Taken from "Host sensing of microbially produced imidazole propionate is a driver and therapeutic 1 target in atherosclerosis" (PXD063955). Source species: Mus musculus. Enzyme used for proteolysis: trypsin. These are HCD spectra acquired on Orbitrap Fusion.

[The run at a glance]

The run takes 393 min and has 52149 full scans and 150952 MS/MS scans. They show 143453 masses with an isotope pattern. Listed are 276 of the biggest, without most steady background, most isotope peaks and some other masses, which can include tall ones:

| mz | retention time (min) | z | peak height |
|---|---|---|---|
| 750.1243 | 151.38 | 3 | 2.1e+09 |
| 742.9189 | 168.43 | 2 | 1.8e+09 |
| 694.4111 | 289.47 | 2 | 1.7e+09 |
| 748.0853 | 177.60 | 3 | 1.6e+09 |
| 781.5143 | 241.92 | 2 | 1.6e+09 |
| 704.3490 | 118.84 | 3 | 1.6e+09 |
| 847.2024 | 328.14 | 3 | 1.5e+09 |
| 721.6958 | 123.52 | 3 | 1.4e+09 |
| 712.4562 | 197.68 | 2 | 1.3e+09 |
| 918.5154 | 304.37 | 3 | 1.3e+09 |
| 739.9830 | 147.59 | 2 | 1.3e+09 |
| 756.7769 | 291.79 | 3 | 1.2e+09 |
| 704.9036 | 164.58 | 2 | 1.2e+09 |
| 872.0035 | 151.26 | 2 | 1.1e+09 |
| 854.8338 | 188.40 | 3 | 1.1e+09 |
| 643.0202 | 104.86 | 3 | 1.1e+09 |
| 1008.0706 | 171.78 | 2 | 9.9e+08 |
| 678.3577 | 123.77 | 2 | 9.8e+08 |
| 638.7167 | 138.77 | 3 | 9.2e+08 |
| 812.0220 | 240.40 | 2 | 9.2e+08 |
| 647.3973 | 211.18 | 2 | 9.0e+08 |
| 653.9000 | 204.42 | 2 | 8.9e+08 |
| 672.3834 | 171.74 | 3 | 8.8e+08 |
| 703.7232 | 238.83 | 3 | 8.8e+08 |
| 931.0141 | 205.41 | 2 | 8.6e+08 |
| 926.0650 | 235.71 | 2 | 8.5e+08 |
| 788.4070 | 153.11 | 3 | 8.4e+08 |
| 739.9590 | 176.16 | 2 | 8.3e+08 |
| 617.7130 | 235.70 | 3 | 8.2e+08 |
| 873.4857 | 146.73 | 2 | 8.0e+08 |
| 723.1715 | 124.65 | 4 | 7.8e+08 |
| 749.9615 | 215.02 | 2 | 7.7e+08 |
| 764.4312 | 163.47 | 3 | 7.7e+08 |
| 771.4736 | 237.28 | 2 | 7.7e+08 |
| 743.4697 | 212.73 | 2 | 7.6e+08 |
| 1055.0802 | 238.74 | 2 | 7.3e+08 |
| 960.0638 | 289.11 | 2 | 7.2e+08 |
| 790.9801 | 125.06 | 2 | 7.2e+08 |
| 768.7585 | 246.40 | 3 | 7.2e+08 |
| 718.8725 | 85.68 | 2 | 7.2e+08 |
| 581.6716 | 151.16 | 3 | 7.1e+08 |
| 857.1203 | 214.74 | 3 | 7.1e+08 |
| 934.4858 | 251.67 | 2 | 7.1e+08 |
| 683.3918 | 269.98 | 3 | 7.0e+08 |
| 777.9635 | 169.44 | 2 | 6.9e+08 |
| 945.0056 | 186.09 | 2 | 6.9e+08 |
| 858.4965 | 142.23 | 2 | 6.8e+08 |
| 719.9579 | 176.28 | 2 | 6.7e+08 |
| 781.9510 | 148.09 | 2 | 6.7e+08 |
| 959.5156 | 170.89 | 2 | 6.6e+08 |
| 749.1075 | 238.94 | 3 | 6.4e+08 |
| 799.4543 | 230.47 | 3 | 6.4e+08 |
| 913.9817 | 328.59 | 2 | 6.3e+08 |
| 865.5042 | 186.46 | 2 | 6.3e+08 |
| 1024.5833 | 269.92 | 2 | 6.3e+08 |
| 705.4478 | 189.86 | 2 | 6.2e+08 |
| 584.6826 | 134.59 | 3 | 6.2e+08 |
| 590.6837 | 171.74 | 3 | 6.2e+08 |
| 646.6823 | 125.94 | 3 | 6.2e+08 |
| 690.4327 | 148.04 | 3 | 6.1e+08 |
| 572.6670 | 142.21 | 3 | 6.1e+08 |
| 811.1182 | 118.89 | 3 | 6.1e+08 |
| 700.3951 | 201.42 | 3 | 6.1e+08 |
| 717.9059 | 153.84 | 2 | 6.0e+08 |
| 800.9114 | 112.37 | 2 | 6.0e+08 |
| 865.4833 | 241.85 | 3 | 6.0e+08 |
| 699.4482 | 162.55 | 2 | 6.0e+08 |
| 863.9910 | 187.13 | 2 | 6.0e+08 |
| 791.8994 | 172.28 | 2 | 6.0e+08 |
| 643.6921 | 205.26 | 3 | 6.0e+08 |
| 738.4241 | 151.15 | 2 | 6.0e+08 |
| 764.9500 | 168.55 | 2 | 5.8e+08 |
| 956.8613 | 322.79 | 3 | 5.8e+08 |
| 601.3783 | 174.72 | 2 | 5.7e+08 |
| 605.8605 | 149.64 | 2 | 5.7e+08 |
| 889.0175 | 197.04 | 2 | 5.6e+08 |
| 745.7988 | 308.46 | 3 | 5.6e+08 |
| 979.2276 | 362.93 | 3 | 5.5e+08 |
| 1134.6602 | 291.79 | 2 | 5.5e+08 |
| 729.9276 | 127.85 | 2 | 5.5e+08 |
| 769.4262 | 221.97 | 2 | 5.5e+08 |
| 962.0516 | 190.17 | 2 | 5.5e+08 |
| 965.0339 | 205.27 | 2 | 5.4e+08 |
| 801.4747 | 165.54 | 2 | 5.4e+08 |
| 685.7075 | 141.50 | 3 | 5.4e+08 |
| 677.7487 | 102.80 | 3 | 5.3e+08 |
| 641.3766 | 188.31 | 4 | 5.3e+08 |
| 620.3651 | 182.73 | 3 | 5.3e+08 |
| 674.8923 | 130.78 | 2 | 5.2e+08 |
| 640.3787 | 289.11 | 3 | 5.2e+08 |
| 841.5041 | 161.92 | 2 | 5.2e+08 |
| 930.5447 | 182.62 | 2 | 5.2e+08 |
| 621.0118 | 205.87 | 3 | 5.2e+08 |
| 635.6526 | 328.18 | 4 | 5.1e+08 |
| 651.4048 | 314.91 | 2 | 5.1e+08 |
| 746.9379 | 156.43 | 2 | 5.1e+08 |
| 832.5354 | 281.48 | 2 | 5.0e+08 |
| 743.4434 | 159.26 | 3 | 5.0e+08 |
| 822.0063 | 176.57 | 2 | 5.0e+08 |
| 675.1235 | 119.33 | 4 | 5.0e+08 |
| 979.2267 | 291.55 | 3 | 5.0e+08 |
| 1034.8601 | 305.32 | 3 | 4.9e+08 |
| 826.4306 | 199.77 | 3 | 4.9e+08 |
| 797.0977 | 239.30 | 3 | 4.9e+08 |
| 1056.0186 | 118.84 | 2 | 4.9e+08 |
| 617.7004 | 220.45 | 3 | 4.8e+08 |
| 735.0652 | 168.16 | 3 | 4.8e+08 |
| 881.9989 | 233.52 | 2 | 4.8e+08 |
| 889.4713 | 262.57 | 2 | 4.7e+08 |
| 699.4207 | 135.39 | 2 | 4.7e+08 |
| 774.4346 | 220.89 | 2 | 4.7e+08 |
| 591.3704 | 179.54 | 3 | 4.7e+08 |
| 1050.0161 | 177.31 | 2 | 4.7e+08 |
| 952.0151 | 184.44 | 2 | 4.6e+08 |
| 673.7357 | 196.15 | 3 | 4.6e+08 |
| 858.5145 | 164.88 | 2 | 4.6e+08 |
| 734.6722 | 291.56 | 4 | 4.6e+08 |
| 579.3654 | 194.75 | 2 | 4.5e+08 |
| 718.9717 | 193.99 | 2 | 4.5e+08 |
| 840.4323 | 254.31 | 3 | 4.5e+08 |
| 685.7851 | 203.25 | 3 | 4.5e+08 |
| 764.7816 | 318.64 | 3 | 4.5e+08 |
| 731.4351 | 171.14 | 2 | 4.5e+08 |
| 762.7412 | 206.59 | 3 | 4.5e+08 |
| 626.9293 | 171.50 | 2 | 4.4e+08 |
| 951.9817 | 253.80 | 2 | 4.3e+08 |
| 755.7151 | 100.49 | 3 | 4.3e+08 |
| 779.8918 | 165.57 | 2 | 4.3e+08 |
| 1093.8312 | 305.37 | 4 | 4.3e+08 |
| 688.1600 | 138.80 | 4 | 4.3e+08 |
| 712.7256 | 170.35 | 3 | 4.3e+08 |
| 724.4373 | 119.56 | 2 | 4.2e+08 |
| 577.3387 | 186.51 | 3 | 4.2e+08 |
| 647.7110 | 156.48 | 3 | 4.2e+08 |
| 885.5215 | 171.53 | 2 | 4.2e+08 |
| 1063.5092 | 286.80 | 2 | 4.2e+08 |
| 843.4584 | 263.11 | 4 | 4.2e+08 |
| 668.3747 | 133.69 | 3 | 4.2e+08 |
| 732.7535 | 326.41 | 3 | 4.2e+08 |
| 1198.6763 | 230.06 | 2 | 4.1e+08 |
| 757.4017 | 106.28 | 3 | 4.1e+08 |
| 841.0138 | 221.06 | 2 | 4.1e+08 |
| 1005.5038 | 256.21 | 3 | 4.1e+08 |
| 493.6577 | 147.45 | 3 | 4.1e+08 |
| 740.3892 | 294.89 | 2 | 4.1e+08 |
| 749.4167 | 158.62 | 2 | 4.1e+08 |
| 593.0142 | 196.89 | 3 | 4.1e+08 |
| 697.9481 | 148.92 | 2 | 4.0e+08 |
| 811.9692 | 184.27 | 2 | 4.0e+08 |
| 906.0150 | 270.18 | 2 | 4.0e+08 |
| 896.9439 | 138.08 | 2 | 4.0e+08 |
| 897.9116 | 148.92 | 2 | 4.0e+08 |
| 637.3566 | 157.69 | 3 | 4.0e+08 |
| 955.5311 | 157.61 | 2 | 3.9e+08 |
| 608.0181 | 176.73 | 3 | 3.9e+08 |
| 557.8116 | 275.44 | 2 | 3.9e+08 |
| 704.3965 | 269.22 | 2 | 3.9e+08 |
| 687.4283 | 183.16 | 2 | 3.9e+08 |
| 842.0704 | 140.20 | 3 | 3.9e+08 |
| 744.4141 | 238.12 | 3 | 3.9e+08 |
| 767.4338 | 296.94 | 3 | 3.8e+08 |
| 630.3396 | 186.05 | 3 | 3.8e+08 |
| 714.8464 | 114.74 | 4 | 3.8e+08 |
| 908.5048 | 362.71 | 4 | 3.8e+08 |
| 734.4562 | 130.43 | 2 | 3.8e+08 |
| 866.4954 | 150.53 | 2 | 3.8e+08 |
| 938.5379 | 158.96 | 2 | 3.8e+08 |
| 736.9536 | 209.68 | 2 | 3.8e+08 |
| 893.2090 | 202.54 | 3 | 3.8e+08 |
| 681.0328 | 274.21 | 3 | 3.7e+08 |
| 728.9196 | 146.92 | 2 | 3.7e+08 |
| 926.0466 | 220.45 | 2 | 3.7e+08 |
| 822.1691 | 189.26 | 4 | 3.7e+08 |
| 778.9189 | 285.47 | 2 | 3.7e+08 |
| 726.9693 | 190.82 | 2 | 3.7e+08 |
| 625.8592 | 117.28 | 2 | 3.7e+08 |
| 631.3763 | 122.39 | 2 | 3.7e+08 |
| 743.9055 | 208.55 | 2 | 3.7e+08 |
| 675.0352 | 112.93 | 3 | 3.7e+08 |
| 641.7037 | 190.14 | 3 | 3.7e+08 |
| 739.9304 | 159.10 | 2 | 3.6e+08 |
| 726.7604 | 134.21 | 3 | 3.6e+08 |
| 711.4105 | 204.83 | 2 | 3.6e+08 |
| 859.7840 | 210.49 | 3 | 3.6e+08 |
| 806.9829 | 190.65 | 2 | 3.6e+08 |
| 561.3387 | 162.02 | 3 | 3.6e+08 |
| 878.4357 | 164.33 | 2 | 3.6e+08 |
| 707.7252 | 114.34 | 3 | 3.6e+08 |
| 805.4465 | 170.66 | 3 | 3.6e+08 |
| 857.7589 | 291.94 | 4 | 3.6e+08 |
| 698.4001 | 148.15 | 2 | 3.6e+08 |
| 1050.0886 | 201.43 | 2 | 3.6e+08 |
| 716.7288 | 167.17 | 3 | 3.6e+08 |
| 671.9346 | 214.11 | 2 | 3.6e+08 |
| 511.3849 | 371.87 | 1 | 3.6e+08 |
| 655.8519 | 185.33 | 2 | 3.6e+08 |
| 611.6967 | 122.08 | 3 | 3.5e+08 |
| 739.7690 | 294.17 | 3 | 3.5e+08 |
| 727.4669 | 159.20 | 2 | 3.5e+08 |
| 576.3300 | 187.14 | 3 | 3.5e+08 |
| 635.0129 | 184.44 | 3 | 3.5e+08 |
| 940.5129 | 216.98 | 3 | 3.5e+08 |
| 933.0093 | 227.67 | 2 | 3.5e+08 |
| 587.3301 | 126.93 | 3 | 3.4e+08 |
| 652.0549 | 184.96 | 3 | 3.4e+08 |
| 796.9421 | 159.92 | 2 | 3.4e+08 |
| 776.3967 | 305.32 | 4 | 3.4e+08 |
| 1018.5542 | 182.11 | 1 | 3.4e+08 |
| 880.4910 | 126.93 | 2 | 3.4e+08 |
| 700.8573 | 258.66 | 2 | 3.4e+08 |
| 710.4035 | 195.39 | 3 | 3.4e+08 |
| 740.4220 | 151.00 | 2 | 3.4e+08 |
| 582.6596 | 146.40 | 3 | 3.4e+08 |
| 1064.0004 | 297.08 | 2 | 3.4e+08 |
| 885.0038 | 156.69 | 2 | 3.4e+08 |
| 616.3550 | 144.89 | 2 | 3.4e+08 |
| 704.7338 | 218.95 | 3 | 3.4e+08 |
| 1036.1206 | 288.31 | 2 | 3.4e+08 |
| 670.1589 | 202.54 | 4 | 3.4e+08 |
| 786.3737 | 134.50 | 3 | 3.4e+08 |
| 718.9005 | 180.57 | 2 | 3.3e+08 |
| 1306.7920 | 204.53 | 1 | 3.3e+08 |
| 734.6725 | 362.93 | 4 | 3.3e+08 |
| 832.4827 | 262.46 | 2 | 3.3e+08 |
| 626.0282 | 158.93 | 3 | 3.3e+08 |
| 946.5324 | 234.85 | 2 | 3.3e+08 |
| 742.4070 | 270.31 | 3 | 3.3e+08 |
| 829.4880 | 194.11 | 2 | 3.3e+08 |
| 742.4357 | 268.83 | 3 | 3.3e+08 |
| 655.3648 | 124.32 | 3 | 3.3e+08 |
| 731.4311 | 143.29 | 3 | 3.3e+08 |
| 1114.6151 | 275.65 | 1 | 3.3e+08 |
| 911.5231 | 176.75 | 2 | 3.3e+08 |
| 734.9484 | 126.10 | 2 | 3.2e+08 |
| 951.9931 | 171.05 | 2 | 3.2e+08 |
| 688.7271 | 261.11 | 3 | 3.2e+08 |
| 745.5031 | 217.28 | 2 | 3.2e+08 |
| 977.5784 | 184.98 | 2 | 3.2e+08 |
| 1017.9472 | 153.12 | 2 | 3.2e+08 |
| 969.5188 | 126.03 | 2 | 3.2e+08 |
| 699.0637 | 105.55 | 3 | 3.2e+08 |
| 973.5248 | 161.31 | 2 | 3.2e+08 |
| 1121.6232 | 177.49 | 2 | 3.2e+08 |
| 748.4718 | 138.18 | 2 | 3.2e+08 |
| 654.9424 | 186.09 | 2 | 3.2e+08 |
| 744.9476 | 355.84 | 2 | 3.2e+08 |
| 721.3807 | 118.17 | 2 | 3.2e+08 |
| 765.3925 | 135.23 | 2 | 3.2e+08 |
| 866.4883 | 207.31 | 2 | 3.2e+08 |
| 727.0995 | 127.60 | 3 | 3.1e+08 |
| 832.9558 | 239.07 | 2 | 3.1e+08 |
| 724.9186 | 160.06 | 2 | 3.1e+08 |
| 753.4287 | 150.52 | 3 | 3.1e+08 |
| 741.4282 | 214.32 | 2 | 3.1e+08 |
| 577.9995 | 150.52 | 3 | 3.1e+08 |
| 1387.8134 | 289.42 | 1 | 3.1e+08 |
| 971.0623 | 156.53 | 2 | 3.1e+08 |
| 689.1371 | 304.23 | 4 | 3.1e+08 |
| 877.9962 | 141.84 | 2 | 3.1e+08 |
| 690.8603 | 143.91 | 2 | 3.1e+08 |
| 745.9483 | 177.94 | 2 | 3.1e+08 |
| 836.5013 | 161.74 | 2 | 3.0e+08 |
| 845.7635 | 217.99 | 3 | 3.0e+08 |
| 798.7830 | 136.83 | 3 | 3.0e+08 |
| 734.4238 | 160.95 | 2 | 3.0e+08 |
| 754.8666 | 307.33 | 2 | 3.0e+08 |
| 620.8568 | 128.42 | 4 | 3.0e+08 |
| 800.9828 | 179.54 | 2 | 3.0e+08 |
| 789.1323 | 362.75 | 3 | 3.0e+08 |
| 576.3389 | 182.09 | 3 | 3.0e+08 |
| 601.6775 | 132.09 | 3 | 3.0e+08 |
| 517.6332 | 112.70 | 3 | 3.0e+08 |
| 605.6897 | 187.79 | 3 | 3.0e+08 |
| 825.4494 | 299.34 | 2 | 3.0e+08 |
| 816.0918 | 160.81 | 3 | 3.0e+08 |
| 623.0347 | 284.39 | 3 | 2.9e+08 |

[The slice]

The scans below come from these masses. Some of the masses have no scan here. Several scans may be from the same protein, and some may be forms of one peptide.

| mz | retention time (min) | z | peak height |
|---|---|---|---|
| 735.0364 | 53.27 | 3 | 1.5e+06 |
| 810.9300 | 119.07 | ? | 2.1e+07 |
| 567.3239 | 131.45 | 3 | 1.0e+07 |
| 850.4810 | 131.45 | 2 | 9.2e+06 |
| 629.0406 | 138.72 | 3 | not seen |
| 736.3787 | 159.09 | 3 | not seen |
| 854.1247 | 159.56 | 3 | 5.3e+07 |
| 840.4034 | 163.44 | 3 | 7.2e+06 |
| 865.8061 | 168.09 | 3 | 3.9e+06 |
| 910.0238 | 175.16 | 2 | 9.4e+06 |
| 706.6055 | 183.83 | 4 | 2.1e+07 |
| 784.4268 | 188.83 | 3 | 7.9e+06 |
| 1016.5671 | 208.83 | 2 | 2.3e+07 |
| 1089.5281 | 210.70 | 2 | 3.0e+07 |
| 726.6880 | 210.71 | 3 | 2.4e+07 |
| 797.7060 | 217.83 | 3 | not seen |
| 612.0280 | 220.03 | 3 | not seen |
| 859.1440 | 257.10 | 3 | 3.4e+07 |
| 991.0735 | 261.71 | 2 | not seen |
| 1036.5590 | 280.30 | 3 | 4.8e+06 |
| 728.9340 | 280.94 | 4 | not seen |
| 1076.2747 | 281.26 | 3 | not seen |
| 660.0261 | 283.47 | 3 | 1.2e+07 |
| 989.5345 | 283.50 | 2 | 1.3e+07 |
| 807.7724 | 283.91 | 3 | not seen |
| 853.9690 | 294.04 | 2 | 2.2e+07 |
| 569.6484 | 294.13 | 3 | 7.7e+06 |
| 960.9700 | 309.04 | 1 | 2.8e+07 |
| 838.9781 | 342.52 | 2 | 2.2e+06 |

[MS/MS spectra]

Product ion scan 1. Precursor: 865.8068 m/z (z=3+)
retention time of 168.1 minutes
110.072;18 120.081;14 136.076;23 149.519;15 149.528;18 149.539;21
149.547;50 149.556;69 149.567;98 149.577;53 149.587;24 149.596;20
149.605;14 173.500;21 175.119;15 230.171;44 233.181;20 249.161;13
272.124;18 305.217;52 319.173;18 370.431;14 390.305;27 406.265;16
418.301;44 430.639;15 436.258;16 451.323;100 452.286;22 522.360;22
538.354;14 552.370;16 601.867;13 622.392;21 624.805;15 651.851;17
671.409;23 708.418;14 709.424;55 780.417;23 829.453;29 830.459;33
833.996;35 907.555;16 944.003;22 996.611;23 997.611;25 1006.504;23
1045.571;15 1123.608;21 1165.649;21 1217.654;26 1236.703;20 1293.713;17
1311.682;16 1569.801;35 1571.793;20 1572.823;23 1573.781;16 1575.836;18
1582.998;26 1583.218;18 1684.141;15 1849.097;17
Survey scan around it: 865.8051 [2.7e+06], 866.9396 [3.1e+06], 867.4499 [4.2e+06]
ID: (+304.21)-FIGSPPGYIGHEEGGQLTK(+304.21), probability 0.99
Ion assignments: 110.072: H immonium; 120.081: F immonium; 136.076: Y immonium; 305.217: cleaved tag; 451.323: y1+; 452.286: b1+; 552.370: y2+; 622.392: b3+; 651.851: y9++; 709.424: b4+; 780.417: b12++; 907.555: y6+; 944.003: y15++; 1123.608: b8+; 1165.649: y8+; 1236.703: b9+; 1293.713: b10+

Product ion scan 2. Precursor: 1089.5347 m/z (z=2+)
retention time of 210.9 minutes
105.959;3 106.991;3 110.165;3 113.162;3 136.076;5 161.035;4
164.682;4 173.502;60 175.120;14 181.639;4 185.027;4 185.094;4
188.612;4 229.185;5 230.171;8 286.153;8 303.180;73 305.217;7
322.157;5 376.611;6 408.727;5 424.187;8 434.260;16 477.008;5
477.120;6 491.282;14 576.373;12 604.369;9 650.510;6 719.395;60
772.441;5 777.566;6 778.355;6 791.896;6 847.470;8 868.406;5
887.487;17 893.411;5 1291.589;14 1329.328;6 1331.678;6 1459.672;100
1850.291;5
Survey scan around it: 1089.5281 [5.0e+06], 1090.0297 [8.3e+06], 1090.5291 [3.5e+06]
ID: (+304.21)-EGIDPAPYYWYTDQR, probability 0.90
Ion assignments: 136.076: Y immonium; 175.120: y1+; 286.153: y2-NH3+; 303.180: y2+; 305.217: cleaved tag; 424.187: int PYY; 434.260: b1+; 491.282: b2+; 576.373: a3+; 604.369: b3+; 719.395: b4+; 868.406: y6+; 887.487: b6+; 1291.589: y9+; 1459.672: y11+

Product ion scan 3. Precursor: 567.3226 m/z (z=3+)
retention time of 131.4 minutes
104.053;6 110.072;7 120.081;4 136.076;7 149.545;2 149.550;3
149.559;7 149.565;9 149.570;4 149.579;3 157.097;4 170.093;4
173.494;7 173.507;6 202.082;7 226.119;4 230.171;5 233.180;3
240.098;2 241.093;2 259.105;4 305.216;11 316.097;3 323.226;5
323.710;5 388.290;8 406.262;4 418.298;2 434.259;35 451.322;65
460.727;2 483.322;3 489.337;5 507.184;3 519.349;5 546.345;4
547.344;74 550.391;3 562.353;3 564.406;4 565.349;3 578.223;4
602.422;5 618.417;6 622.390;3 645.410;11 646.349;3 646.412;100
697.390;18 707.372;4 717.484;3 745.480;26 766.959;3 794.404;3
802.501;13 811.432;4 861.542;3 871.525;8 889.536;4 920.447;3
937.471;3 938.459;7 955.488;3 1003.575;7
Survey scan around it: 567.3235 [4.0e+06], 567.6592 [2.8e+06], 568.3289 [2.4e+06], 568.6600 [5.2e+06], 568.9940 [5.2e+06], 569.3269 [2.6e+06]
ID: (+304.21)-EIVVGSNMDK(+304.21), probability 0.99
Ion assignments: 104.053: M immonium; 157.097: int VG; 202.082: int SN; 241.093: int GSN-H2O; 259.105: int GSN; 305.216: cleaved tag; 406.262: a1+; 434.259: b1+; 451.322: y1+; 519.349: a2+; 547.344: b2+; 618.417: a3+; 646.412: b3+; 697.390: y3+; 717.484: a4+; 745.480: b4+; 794.404: y4-NH3+; 802.501: b5+; 811.432: y4+; 861.542: a6+; 871.525: b6-H2O+; 889.536: b6+; 937.471: y6-H2O+; 938.459: y6-NH3+; 955.488: y6+; 1003.575: b7+

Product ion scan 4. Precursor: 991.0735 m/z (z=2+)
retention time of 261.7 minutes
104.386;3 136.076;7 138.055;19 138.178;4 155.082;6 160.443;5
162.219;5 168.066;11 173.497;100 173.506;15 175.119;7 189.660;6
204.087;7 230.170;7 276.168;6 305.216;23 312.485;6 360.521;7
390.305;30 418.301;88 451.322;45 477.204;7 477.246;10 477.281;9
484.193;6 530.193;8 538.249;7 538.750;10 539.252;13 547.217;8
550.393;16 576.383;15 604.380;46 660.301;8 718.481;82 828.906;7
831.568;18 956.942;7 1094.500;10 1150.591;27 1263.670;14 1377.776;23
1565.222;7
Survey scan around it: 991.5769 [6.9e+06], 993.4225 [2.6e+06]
ID: (+304.21)-IWPGYNDLPAVK(+304.21), probability 0.99
Ion assignments: 136.076: Y immonium; 155.082: int PG; 305.216: cleaved tag; 390.305: a1+; 418.301: b1+; 451.322: y1+; 547.217: int PGYND; 550.393: y2+; 576.383: a2+; 604.380: b2+; 660.301: int PGYNDL; 718.481: y4+; 831.568: y5+; 1150.591: b7+; 1263.670: b8+; 1377.776: y10+

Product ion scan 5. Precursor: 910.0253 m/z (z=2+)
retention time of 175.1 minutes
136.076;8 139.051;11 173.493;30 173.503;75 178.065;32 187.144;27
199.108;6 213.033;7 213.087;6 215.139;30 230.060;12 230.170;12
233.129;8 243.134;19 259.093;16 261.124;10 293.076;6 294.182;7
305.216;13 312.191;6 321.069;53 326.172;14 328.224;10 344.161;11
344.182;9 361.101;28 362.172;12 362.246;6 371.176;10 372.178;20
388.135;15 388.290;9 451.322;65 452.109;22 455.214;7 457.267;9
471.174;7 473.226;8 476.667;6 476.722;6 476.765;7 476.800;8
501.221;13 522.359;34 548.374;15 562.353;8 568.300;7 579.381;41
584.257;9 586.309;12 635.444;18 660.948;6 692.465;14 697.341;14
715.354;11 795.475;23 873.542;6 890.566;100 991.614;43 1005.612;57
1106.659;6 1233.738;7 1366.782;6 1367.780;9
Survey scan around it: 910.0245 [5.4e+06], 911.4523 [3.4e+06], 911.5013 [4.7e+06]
ID: unidentified

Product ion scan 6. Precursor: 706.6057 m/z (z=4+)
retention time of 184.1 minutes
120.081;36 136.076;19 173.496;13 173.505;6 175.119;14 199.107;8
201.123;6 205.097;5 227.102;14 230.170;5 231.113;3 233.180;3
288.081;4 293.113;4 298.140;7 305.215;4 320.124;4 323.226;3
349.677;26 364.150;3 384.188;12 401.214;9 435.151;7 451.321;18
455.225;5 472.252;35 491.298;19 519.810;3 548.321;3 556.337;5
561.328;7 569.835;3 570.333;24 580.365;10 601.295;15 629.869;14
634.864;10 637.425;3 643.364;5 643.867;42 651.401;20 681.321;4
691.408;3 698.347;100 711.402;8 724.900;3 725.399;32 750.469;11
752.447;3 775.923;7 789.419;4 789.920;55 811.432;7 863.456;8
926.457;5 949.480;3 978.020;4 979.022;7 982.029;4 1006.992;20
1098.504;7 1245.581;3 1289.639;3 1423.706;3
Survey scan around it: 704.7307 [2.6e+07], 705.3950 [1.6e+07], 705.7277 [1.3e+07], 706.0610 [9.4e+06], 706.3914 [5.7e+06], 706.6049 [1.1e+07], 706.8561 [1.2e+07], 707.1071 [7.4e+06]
ID: (+304.21)-K(+304.21)EDGTFYEFGDDIPEAPER, probability 0.99
Ion assignments: 120.081: F immonium; 136.076: Y immonium; 175.119: y1+; 199.107: int PE-CO; 205.097: int FG; 227.102: int PE; 288.081: int GDD; 293.113: int YE; 298.140: int PEA; 305.215: cleaved tag; 320.124: int FGD; 349.677: y6++; 384.188: y3-NH3+; 401.214: y3+; 435.151: int FGDD; 455.225: y4-NH3+; 472.252: y4+; 491.298: b3++; 519.810: b4++; 561.328: b5-H2O++; 570.333: b5++; 601.295: y5+; 634.864: b6-H2O++; 643.867: b6++; 681.321: y6-NH3+; 698.347: y6+; 725.399: b7++; 789.920: b8++; 811.432: y7+; 863.456: b9++; 926.457: y8+; 949.480: b11++; 1006.992: b12++; 1098.504: y10+; 1245.581: y11+

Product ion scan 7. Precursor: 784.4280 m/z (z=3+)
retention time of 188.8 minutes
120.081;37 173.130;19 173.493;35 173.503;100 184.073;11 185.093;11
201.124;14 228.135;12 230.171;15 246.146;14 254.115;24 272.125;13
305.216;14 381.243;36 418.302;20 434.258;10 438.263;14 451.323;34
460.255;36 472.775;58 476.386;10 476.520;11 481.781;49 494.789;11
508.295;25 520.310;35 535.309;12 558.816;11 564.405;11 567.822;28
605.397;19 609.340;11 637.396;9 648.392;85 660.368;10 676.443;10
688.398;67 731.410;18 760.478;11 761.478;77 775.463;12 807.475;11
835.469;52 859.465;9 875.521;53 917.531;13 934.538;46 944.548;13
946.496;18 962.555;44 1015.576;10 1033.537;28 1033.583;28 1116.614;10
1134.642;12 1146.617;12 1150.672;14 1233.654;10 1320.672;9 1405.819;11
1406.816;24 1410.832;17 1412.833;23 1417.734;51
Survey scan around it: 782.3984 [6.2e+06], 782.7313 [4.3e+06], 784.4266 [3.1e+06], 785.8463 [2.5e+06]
ID: (+304.21)-GGTPAFVPSSLSSQASLPTSR, probability 0.90
Ion assignments: 120.081: F immonium; 254.115: int PSS-H2O; 272.125: int PSS; 305.216: cleaved tag; 460.255: y4+; 520.310: b3+; 660.368: y6+; 688.398: b5+; 731.410: y7+; 807.475: a6+; 835.469: b6+; 859.465: y8+; 934.538: b7+; 946.496: y9+; 1033.537: y10+; 1146.617: y11+; 1233.654: y12+; 1320.672: y13+; 1417.734: y14+

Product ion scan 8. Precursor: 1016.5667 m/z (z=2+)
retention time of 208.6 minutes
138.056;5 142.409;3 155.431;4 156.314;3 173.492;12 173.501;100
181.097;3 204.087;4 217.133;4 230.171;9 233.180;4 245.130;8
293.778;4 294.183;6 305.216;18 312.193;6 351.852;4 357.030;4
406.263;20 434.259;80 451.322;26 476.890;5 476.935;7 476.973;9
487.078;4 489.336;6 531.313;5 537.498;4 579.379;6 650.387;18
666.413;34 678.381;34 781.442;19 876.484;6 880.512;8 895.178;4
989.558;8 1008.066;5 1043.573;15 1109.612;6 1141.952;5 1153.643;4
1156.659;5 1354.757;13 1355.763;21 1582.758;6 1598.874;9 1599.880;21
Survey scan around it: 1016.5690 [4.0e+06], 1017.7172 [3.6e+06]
ID: (+304.21)-EPFPTIYVDSQK(+304.21), probability 0.99
Ion assignments: 217.133: int PF-CO; 245.130: int PF; 294.183: int PTI-H2O; 305.216: cleaved tag; 312.193: int PTI; 406.263: a1+; 434.259: b1+; 451.322: y1+; 531.313: b2+; 579.379: y2+; 650.387: a3+; 666.413: y3+; 678.381: b3+; 781.442: y4+; 876.484: b5+; 880.512: y5+; 989.558: b6+; 1008.066: prec-NH3++; 1043.573: y6+; 1156.659: y7+; 1354.757: y9+; 1355.763: y9+ M+1; 1598.874: y11+

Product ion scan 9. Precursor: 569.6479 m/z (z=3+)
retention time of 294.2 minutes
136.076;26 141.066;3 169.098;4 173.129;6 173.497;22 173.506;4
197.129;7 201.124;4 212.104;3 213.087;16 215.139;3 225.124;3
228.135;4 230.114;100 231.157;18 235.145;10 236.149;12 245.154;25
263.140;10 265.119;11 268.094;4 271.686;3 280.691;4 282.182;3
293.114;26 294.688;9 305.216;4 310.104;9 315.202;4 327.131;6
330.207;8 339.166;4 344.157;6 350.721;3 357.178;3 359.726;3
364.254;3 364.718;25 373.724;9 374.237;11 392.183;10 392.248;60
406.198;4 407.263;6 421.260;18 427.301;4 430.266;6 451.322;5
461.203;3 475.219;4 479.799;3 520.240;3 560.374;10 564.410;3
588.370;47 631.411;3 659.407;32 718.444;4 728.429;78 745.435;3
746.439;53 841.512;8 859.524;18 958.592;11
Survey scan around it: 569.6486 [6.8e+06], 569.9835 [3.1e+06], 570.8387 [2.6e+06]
ID: (+304.21)-SPVASIVYELNPN, probability 0.99
Ion assignments: 136.076: Y immonium; 173.129: int SI-CO; 197.129: int PV; 201.124: int SI; 212.104: y2-H2O+; 213.087: y2-NH3+; 228.135: int LN; 230.114: y2+; 235.145: int VY-CO; 263.140: int VY; 265.119: int YE-CO; 293.114: int YE; 305.216: cleaved tag; 327.131: y3-NH3+; 339.166: int ELN-H2O; 344.157: y3+; 357.178: int ELN; 364.254: a1+; 392.183: int VYE; 392.248: b1+; 406.198: int YEL; 520.240: int YELN; 560.374: a3+; 588.370: b3+; 631.411: a4+; 659.407: b4+; 718.444: a5+; 728.429: b5-H2O+; 746.439: b5+; 841.512: b6-H2O+; 859.524: b6+; 958.592: b7+

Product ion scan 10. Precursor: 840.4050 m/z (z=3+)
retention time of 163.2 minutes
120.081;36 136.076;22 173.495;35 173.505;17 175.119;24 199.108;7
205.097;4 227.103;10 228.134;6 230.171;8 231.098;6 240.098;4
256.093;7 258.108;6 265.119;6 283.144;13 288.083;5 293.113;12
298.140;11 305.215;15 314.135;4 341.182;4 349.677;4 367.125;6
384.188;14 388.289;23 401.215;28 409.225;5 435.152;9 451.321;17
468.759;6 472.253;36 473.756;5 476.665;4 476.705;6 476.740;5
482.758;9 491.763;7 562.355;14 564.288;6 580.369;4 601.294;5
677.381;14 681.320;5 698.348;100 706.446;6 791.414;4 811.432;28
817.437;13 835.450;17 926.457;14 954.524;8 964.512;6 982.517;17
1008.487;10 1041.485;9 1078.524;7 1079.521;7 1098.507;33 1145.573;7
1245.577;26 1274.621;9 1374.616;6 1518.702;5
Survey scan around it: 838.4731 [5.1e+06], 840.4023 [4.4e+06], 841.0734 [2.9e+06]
Relative to scan 6, the neutral mass is about 304.20 Da lighter. The peaks in common include scan 6's y4+, y5+, y6+, y6++, y7+, y8+, y10+ and y11+. Shifted by that mass, divided by the ion's charge: that scan's b6++ to 491.763.
ID: K(+304.21)EDGTFYEFGDDIPEAPER, probability 0.98
Ion assignments: 120.081: F immonium; 136.076: Y immonium; 175.119: y1+; 199.108: int PE-CO; 205.097: int FG; 227.103: int PE; 265.119: int YE-CO; 288.083: int GDD; 293.113: int YE; 298.140: int PEA; 305.215: cleaved tag; 349.677: y6++; 384.188: y3-NH3+; 401.215: y3+; 409.225: b5-H2O++; 435.152: int FGDD; 472.253: y4+; 482.758: b6-H2O++; 491.763: b6++; 562.355: b2+; 564.288: b7-H2O++; 601.294: y5+; 677.381: b3+; 681.320: y6-NH3+; 698.348: y6+; 811.432: y7+; 817.437: b5-H2O+; 835.450: b5+; 926.457: y8+; 954.524: a6+; 964.512: b6-H2O+; 982.517: b6+; 1041.485: y9+; 1098.507: y10+; 1145.573: b7+; 1245.577: y11+; 1274.621: b8+; 1374.616: y12+

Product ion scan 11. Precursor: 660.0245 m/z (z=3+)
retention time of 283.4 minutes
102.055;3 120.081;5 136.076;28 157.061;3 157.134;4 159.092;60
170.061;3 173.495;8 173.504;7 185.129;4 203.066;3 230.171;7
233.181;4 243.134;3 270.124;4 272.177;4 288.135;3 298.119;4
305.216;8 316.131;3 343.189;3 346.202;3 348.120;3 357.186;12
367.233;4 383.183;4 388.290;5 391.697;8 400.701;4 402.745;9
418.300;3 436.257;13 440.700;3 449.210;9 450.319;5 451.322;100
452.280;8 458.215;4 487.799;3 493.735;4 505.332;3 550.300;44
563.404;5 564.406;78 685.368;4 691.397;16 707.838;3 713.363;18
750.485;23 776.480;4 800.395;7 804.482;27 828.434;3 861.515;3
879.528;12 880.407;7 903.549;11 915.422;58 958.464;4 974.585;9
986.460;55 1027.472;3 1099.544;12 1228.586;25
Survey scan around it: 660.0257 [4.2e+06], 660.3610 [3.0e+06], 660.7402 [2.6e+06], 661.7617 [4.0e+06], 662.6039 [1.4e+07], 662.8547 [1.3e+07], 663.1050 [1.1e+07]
ID: (+304.21)-MNYSDAIEWLK(+304.21), probability 0.99
Ion assignments: 102.055: E immonium; 136.076: Y immonium; 157.134: int AI-CO; 159.092: W immonium; 185.129: int AI; 203.066: int SD; 243.134: int IE; 288.135: int EW-CO; 298.119: int EW-H2O; 305.216: cleaved tag; 316.131: int EW; 367.233: y3-NH3++; 436.257: b1+; 451.322: y1+; 550.300: b2+; 564.406: y2+; 685.368: a3+; 713.363: b3+; 750.485: y3+; 800.395: b4+; 861.515: y4-H2O+; 879.528: y4+; 915.422: b5+; 958.464: a6+; 986.460: b6+; 1099.544: b7+; 1228.586: b8+

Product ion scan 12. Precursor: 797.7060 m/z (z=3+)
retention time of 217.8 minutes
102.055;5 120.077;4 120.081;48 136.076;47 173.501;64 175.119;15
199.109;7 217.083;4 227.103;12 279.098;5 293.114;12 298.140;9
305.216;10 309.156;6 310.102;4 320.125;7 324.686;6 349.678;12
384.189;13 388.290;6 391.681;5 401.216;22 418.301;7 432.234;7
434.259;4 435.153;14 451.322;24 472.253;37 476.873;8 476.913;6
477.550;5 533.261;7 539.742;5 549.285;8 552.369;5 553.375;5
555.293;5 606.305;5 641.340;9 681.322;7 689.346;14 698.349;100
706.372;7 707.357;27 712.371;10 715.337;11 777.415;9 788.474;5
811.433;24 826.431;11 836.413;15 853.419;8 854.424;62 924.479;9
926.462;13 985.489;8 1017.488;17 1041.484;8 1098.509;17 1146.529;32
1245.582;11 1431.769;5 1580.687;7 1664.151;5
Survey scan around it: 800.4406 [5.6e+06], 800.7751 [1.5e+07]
Relative to scan 10, this peptide measures about 128.10 Da lighter. The peaks in common include that scan's y4+, y6+, y6++, y7+, y8+, y9+, y10+ and y11+. Shifted by that mass: that scan's b2+ to 434.259 (b1+ here), b3+ to 549.285 (b2+ here), b5+ to 707.357 (b4+ here), b6+ to 854.424 (b5+ here), b7+ to 1017.488 (b6+ here).
ID: (+304.21)-EDGTFYEFGDDIPEAPER, probability 0.99
Ion assignments: 102.055: E immonium; 120.081: F immonium; 136.076: Y immonium; 175.119: y1+; 199.109: int PE-CO; 227.103: int PE; 293.114: int YE; 298.140: int PEA; 305.216: cleaved tag; 320.125: int FGD; 349.678: y6++; 384.189: y3-NH3+; 401.216: y3+; 434.259: b1+; 435.153: int FGDD; 472.253: y4+; 549.285: b2+; 606.305: b3+; 681.322: y6-NH3+; 689.346: b4-H2O+; 698.349: y6+; 707.357: b4+; 811.433: y7+; 826.431: a5+; 836.413: b5-H2O+; 854.424: b5+; 926.462: y8+; 1017.488: b6+; 1041.484: y9+; 1098.509: y10+; 1146.529: b7+; 1245.582: y11+; 1580.687: b11+

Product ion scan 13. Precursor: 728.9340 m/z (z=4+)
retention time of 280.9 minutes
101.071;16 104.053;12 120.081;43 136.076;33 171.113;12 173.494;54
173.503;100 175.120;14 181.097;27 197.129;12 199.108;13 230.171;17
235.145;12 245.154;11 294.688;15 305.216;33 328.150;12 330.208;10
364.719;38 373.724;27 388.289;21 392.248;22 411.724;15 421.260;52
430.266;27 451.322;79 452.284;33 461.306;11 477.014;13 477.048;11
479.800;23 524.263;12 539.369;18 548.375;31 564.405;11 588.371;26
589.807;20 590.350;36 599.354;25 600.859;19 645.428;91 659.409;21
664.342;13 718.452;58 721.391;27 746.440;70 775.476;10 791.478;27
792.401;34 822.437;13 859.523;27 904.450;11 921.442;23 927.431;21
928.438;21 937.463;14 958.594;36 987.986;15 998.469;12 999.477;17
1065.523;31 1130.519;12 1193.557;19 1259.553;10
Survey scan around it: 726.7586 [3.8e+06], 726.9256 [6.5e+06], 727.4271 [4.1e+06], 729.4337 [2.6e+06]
Relative to scan 9, the neutral mass is about 1205.79 Da heavier. The peaks in common include that scan's b1+, b3+, b4+, b5+, b6+ and b7+.
ID: (+304.21)-SPVASIVYELNPNFK(+304.21)PPK(+304.21), probability 0.99
Ion assignments: 120.081: F immonium; 136.076: Y immonium; 305.216: cleaved tag; 392.248: b1+; 451.322: y1+; 461.306: a2+; 539.369: y4++; 548.375: y2+; 588.371: b3+; 645.428: y3+; 659.409: b4+; 718.452: y7++; 746.440: b5+; 775.476: y8++; 791.478: int PNFK(+304.21); 859.523: b6+; 958.594: b7+

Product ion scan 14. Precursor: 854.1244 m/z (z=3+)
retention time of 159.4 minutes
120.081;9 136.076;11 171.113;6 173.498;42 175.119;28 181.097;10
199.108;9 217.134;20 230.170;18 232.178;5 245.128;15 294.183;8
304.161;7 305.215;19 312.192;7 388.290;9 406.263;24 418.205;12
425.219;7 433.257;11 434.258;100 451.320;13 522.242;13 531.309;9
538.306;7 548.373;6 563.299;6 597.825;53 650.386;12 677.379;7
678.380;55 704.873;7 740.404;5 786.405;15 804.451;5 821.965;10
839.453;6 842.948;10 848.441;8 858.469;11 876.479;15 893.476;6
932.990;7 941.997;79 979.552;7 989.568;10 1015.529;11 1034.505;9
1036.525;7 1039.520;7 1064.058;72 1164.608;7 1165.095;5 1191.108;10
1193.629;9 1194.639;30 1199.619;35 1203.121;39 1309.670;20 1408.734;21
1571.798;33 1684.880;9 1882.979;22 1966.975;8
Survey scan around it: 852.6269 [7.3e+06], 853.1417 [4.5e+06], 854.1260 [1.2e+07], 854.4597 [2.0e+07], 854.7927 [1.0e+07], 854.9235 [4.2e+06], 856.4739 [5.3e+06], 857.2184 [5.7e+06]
Compared with scan 8, the neutral mass is about 528.23 Da heavier. The peaks in common include scan 8's b1+, b2+, b3+, b5+ and b6+. Shifted by that mass: that scan's y1+ to 979.552 (y5+ here), y3+ to 1194.639 (y7+ here), y4+ to 1309.670 (y8+ here), y5+ to 1408.734 (y9+ here), y6+ to 1571.798 (y10+ here).
ID: (+304.21)-EPFPTIYVDSQK(+304.21)ENER, probability 0.99
Ion assignments: 120.081: F immonium; 136.076: Y immonium; 171.113: int PT-CO; 175.119: y1+; 181.097: int PT-H2O; 199.108: int PT; 217.134: int PF-CO; 245.128: int PF; 294.183: int PTI-H2O; 304.161: y2+; 305.215: cleaved tag; 312.192: int PTI; 406.263: a1+; 418.205: y3+; 434.258: b1+; 531.309: b2+; 597.825: y7++; 650.386: a3+; 678.380: b3+; 704.873: y9++; 786.405: y10++; 804.451: int QK(+304.21)EN; 842.948: y11++; 848.441: prec-NH3+++; 858.469: b5-H2O+; 876.479: b5+; 893.476: y12++; 932.990: y13-H2O++; 941.997: y13++; 979.552: y5+; 989.568: b6+; 1015.529: y14++; 1064.058: y15++; 1193.629: b15++; 1194.639: y7+; 1309.670: y8+; 1408.734: y9+; 1571.798: y10+; 1684.880: y11+; 1882.979: y13+

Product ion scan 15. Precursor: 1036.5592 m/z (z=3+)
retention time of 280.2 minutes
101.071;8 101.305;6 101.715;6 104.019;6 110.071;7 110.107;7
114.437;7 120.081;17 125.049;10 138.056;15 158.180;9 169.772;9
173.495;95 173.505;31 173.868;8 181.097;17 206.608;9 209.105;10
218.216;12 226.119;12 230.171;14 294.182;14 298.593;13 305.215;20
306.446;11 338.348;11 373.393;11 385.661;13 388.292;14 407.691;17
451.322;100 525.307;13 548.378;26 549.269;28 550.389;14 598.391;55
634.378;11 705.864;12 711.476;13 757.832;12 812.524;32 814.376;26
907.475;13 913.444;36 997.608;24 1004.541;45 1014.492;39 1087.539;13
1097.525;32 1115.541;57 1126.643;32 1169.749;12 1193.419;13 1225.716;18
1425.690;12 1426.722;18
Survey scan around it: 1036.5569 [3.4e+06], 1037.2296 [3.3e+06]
ID: (+304.21)-GYC(+57.02)EVTTPTLVQTQVEGGATLFK(+304.21), probability 0.99
Ion assignments: 101.071: Q immonium; 120.081: F immonium; 305.215: cleaved tag; 451.322: y1+; 525.307: b2+; 598.391: y2+; 711.476: y3+; 812.524: y4+; 814.376: b4+; 913.444: b5+; 997.608: y7+; 1014.492: b6+; 1087.539: a7+; 1097.525: b7-H2O+; 1115.541: b7+; 1126.643: y8+; 1225.716: y9+; 1426.722: b10+

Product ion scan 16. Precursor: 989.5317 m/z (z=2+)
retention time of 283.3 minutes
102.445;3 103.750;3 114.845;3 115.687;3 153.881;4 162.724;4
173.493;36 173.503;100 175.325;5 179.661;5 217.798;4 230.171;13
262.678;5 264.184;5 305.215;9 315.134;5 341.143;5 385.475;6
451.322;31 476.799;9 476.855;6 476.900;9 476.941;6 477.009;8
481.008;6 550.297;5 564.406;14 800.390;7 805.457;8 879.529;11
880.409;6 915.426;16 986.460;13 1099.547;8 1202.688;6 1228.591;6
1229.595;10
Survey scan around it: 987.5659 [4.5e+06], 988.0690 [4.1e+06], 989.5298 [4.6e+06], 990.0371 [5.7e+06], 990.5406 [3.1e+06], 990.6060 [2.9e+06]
The same neutral mass as scan 11, at another charge and at about the same time. The peaks in common include that scan's b4+, b5+, b6+, b7+, b8+, y1+, y2+ and y4+.
ID: (+304.21)-MNYSDAIEWLK(+304.21), probability 0.99
Ion assignments: 305.215: cleaved tag; 451.322: y1+; 550.297: b2+; 564.406: y2+; 800.390: b4+; 879.529: y4+; 915.426: b5+; 986.460: b6+; 1099.547: b7+; 1228.591: b8+

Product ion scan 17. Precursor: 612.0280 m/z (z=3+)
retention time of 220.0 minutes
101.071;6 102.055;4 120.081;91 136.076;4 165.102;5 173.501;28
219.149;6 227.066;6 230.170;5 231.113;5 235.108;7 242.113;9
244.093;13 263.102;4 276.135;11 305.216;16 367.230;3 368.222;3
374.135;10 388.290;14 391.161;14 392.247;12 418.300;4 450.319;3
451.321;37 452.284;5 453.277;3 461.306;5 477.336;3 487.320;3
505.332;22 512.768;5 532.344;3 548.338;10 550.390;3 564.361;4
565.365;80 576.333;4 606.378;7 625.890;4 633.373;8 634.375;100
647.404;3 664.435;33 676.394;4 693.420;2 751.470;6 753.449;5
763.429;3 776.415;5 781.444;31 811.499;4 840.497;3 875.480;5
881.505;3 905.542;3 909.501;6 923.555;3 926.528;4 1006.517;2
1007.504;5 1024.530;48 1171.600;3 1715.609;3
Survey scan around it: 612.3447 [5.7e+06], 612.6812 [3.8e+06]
ID: (+304.21)-FIVSATAFQNK(+304.21), probability 0.99
Ion assignments: 101.071: Q immonium; 120.081: F immonium; 305.216: cleaved tag; 451.321: y1+; 452.284: b1+; 548.338: y2-NH3+; 565.365: b2+; 664.435: b3+; 676.394: y3-NH3+; 693.420: y3+; 751.470: b4+; 840.497: y4+; 905.542: b6-H2O+; 923.555: b6+

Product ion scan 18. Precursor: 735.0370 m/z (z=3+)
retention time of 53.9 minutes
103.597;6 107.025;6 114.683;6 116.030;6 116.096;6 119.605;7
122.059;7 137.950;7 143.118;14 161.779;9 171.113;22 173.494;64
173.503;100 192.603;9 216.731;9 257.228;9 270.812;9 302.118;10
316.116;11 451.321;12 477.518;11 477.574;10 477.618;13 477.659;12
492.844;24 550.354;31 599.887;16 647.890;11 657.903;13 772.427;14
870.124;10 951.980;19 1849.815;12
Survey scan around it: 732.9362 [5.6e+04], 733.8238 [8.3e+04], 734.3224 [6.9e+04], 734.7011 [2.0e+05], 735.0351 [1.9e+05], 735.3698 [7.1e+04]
ID: no reliable match

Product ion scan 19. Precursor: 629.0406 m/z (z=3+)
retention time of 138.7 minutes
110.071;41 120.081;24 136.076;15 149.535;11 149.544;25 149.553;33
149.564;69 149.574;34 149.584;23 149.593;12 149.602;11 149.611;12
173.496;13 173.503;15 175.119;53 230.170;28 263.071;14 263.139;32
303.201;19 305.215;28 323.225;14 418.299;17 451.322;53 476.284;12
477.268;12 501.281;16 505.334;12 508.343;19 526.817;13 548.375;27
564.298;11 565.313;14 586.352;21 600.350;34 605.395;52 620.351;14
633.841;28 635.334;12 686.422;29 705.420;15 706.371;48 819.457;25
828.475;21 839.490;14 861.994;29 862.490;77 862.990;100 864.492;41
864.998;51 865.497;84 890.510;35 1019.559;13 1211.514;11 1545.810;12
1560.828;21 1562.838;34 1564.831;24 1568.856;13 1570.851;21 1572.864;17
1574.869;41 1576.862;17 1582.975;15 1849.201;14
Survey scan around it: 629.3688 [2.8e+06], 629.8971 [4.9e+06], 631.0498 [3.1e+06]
ID: (+304.21)-EK(+304.21)EGFPITSLR, probability 0.90
Ion assignments: 120.081: F immonium; 175.119: y1+; 305.215: cleaved tag; 476.284: y4+; 501.281: y9-H2O++; 526.817: b4++; 600.350: b5++; 686.422: y6+; 705.420: b7++; 890.510: y8+; 1019.559: y9+

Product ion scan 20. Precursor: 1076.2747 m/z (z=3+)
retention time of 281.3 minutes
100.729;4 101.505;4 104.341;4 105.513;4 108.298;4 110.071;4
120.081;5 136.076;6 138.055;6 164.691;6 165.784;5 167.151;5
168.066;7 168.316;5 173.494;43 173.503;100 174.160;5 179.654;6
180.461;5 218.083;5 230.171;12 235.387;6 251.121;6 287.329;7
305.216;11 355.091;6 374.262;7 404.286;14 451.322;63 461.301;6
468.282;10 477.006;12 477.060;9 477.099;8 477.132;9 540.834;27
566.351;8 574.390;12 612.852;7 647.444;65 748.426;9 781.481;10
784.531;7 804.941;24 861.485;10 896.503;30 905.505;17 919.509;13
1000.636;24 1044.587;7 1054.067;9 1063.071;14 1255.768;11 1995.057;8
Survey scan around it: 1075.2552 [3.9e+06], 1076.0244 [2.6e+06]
ID: no peptide assigned

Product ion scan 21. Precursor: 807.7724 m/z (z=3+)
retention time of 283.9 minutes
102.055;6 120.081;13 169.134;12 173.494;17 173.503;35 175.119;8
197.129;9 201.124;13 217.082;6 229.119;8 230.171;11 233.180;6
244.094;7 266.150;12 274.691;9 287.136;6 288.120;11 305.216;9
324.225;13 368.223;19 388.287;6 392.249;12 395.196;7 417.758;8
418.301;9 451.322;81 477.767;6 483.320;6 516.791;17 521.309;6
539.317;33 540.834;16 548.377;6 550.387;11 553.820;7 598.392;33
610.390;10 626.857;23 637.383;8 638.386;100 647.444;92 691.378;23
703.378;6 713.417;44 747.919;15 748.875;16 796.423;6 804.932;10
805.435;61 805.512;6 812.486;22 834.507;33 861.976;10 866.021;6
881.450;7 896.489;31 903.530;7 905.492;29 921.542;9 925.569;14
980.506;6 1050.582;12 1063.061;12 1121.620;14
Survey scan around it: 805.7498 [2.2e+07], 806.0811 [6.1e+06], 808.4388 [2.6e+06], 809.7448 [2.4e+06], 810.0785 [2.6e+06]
ID: (+304.21)-SFVPVSEATNC(+57.02)LVDFK(+304.21), probability 0.99
Ion assignments: 102.055: E immonium; 120.081: F immonium; 287.136: int ATN; 288.120: int SEA; 305.216: cleaved tag; 392.249: b1+; 451.322: y1+; 521.309: b2-H2O+; 539.317: b2+; 598.392: y2+; 610.390: a3+; 638.386: b3+; 713.417: y3+; 812.486: y4+; 834.507: b5+; 903.530: b6-H2O+; 921.542: b6+; 925.569: y5+; 1050.582: b7+; 1121.620: b8+

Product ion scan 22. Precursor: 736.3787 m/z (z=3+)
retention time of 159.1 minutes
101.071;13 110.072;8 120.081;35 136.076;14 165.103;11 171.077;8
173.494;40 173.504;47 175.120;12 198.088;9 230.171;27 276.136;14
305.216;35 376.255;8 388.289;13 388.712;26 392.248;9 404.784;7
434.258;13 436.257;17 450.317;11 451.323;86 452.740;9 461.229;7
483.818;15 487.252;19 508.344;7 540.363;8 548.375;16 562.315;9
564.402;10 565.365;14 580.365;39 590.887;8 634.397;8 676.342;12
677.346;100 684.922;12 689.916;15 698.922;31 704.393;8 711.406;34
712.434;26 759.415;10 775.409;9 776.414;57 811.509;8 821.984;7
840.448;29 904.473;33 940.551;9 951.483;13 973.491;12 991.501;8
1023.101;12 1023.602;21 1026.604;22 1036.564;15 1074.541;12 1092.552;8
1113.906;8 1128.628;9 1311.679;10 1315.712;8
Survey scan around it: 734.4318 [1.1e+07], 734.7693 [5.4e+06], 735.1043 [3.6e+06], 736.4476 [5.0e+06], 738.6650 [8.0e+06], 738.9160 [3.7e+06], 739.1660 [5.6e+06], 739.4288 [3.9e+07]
ID: (+304.21)-EQDVQSTFQEMEK(+304.21), probability 0.99
Ion assignments: 101.071: Q immonium; 120.081: F immonium; 276.136: int FQ; 305.216: cleaved tag; 434.258: b1+; 451.323: y1+; 562.315: b2+; 580.365: y2+; 677.346: b3+; 711.406: y3+; 776.414: b4+; 840.448: y4+; 904.473: b5+; 951.483: y5-NH3+; 973.491: b6-H2O+; 991.501: b6+; 1074.541: b7-H2O+; 1092.552: b7+
Likely also present: (+304.21)-K(+304.21)AASITSEVFNK(+304.21) (3+, m/z 736.45): 565.365: y2+; 712.434: y3+; 811.509: y4+; 940.551: y5+; 1128.628: y7+

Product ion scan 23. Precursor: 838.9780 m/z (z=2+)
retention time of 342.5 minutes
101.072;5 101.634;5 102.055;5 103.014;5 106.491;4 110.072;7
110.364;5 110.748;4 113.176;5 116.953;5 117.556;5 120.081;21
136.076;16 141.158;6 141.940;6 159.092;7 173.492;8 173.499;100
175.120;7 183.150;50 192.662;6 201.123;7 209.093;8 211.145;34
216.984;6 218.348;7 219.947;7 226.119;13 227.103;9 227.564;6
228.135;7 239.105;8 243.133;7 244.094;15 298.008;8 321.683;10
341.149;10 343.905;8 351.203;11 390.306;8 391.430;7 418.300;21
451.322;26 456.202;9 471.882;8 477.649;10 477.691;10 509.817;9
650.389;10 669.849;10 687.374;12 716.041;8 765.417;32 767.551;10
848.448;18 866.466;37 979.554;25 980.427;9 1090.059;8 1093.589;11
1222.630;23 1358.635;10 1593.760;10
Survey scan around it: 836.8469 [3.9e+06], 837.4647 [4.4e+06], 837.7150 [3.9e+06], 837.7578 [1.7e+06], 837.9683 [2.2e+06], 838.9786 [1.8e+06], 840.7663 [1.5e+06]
ID: (+304.21)-LMTDTINEPILL, probability 0.99
Ion assignments: 102.055: E immonium; 341.149: int NEP; 390.306: a1+; 418.300: b1+; 650.389: b3+; 765.417: b4+; 848.448: b5-H2O+; 866.466: b5+; 979.554: b6+; 1093.589: b7+; 1222.630: b8+

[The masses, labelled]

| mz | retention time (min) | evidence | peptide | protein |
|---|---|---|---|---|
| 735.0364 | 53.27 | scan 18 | not assigned | - |
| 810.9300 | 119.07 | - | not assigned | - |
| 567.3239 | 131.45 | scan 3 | (+304.21)-EIVVGSNMDK(+304.21) | Cdk11b |
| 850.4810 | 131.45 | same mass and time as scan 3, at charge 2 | (+304.21)-EIVVGSNMDK(+304.21) | Cdk11b |
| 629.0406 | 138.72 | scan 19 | (+304.21)-EK(+304.21)EGFPITSLR | Cdk11b |
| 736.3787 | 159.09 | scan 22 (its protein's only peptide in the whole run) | (+304.21)-EQDVQSTFQEMEK(+304.21) | Cbr4 (rests on one peptide) |
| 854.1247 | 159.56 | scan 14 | (+304.21)-EPFPTIYVDSQK(+304.21)ENER | Nars1 |
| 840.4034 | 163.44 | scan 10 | K(+304.21)EDGTFYEFGDDIPEAPER | Nars1 |
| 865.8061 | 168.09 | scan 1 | (+304.21)-FIGSPPGYIGHEEGGQLTK(+304.21) | Clpb |
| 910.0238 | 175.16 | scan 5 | not assigned | - |
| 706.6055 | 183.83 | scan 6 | (+304.21)-K(+304.21)EDGTFYEFGDDIPEAPER | Nars1 |
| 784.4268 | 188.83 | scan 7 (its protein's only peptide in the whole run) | (+304.21)-GGTPAFVPSSLSSQASLPTSR | Pdlim2 (rests on one peptide) |
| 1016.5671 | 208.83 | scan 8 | (+304.21)-EPFPTIYVDSQK(+304.21) | Nars1 |
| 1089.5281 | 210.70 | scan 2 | (+304.21)-EGIDPAPYYWYTDQR | Nars1 |
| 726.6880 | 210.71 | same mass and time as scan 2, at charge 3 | (+304.21)-EGIDPAPYYWYTDQR | Nars1 |
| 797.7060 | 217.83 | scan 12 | (+304.21)-EDGTFYEFGDDIPEAPER | Nars1 |
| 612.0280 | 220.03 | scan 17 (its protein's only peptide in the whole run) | (+304.21)-FIVSATAFQNK(+304.21) | Arhgef10 (rests on one peptide) |
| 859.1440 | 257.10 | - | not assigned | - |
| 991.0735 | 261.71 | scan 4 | (+304.21)-IWPGYNDLPAVK(+304.21) | Cdk11b |
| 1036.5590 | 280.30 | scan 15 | (+304.21)-GYC(+57.02)EVTTPTLVQTQVEGGATLFK(+304.21) | Nars1 |
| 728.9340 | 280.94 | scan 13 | (+304.21)-SPVASIVYELNPNFK(+304.21)PPK(+304.21) | Nars1 |
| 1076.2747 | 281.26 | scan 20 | not assigned | - |
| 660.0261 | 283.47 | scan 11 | (+304.21)-MNYSDAIEWLK(+304.21) | Nars1 |
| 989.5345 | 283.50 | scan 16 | (+304.21)-MNYSDAIEWLK(+304.21) | Nars1 |
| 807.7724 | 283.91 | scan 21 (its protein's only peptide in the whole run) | (+304.21)-SFVPVSEATNC(+57.02)LVDFK(+304.21) | Uimc1 (rests on one peptide) |
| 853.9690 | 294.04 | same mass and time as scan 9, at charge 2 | (+304.21)-SPVASIVYELNPN | Nars1 |
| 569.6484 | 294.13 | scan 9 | (+304.21)-SPVASIVYELNPN | Nars1 |
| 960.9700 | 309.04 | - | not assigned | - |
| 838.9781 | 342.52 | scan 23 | (+304.21)-LMTDTINEPILL | Nars1 |

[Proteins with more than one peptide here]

- Scans 2, 6, 8, 9, 10, 11, 12, 13, 14, 15, 16 and 23: 10 peptides of Asparagine--tRNA ligase, cytoplasmic (Nars1, Q8BP47). These scans cover residues 50-65, 275-297, 379-396, 402-412, 418-448 and 503-517 of its 559 residues.
- Scans 3, 4 and 19: 3 peptides of Cyclin-dependent kinase 11B (Cdk11b, P24788). These scans cover residues 463-473, 491-500 and 650-661 of its 784 residues.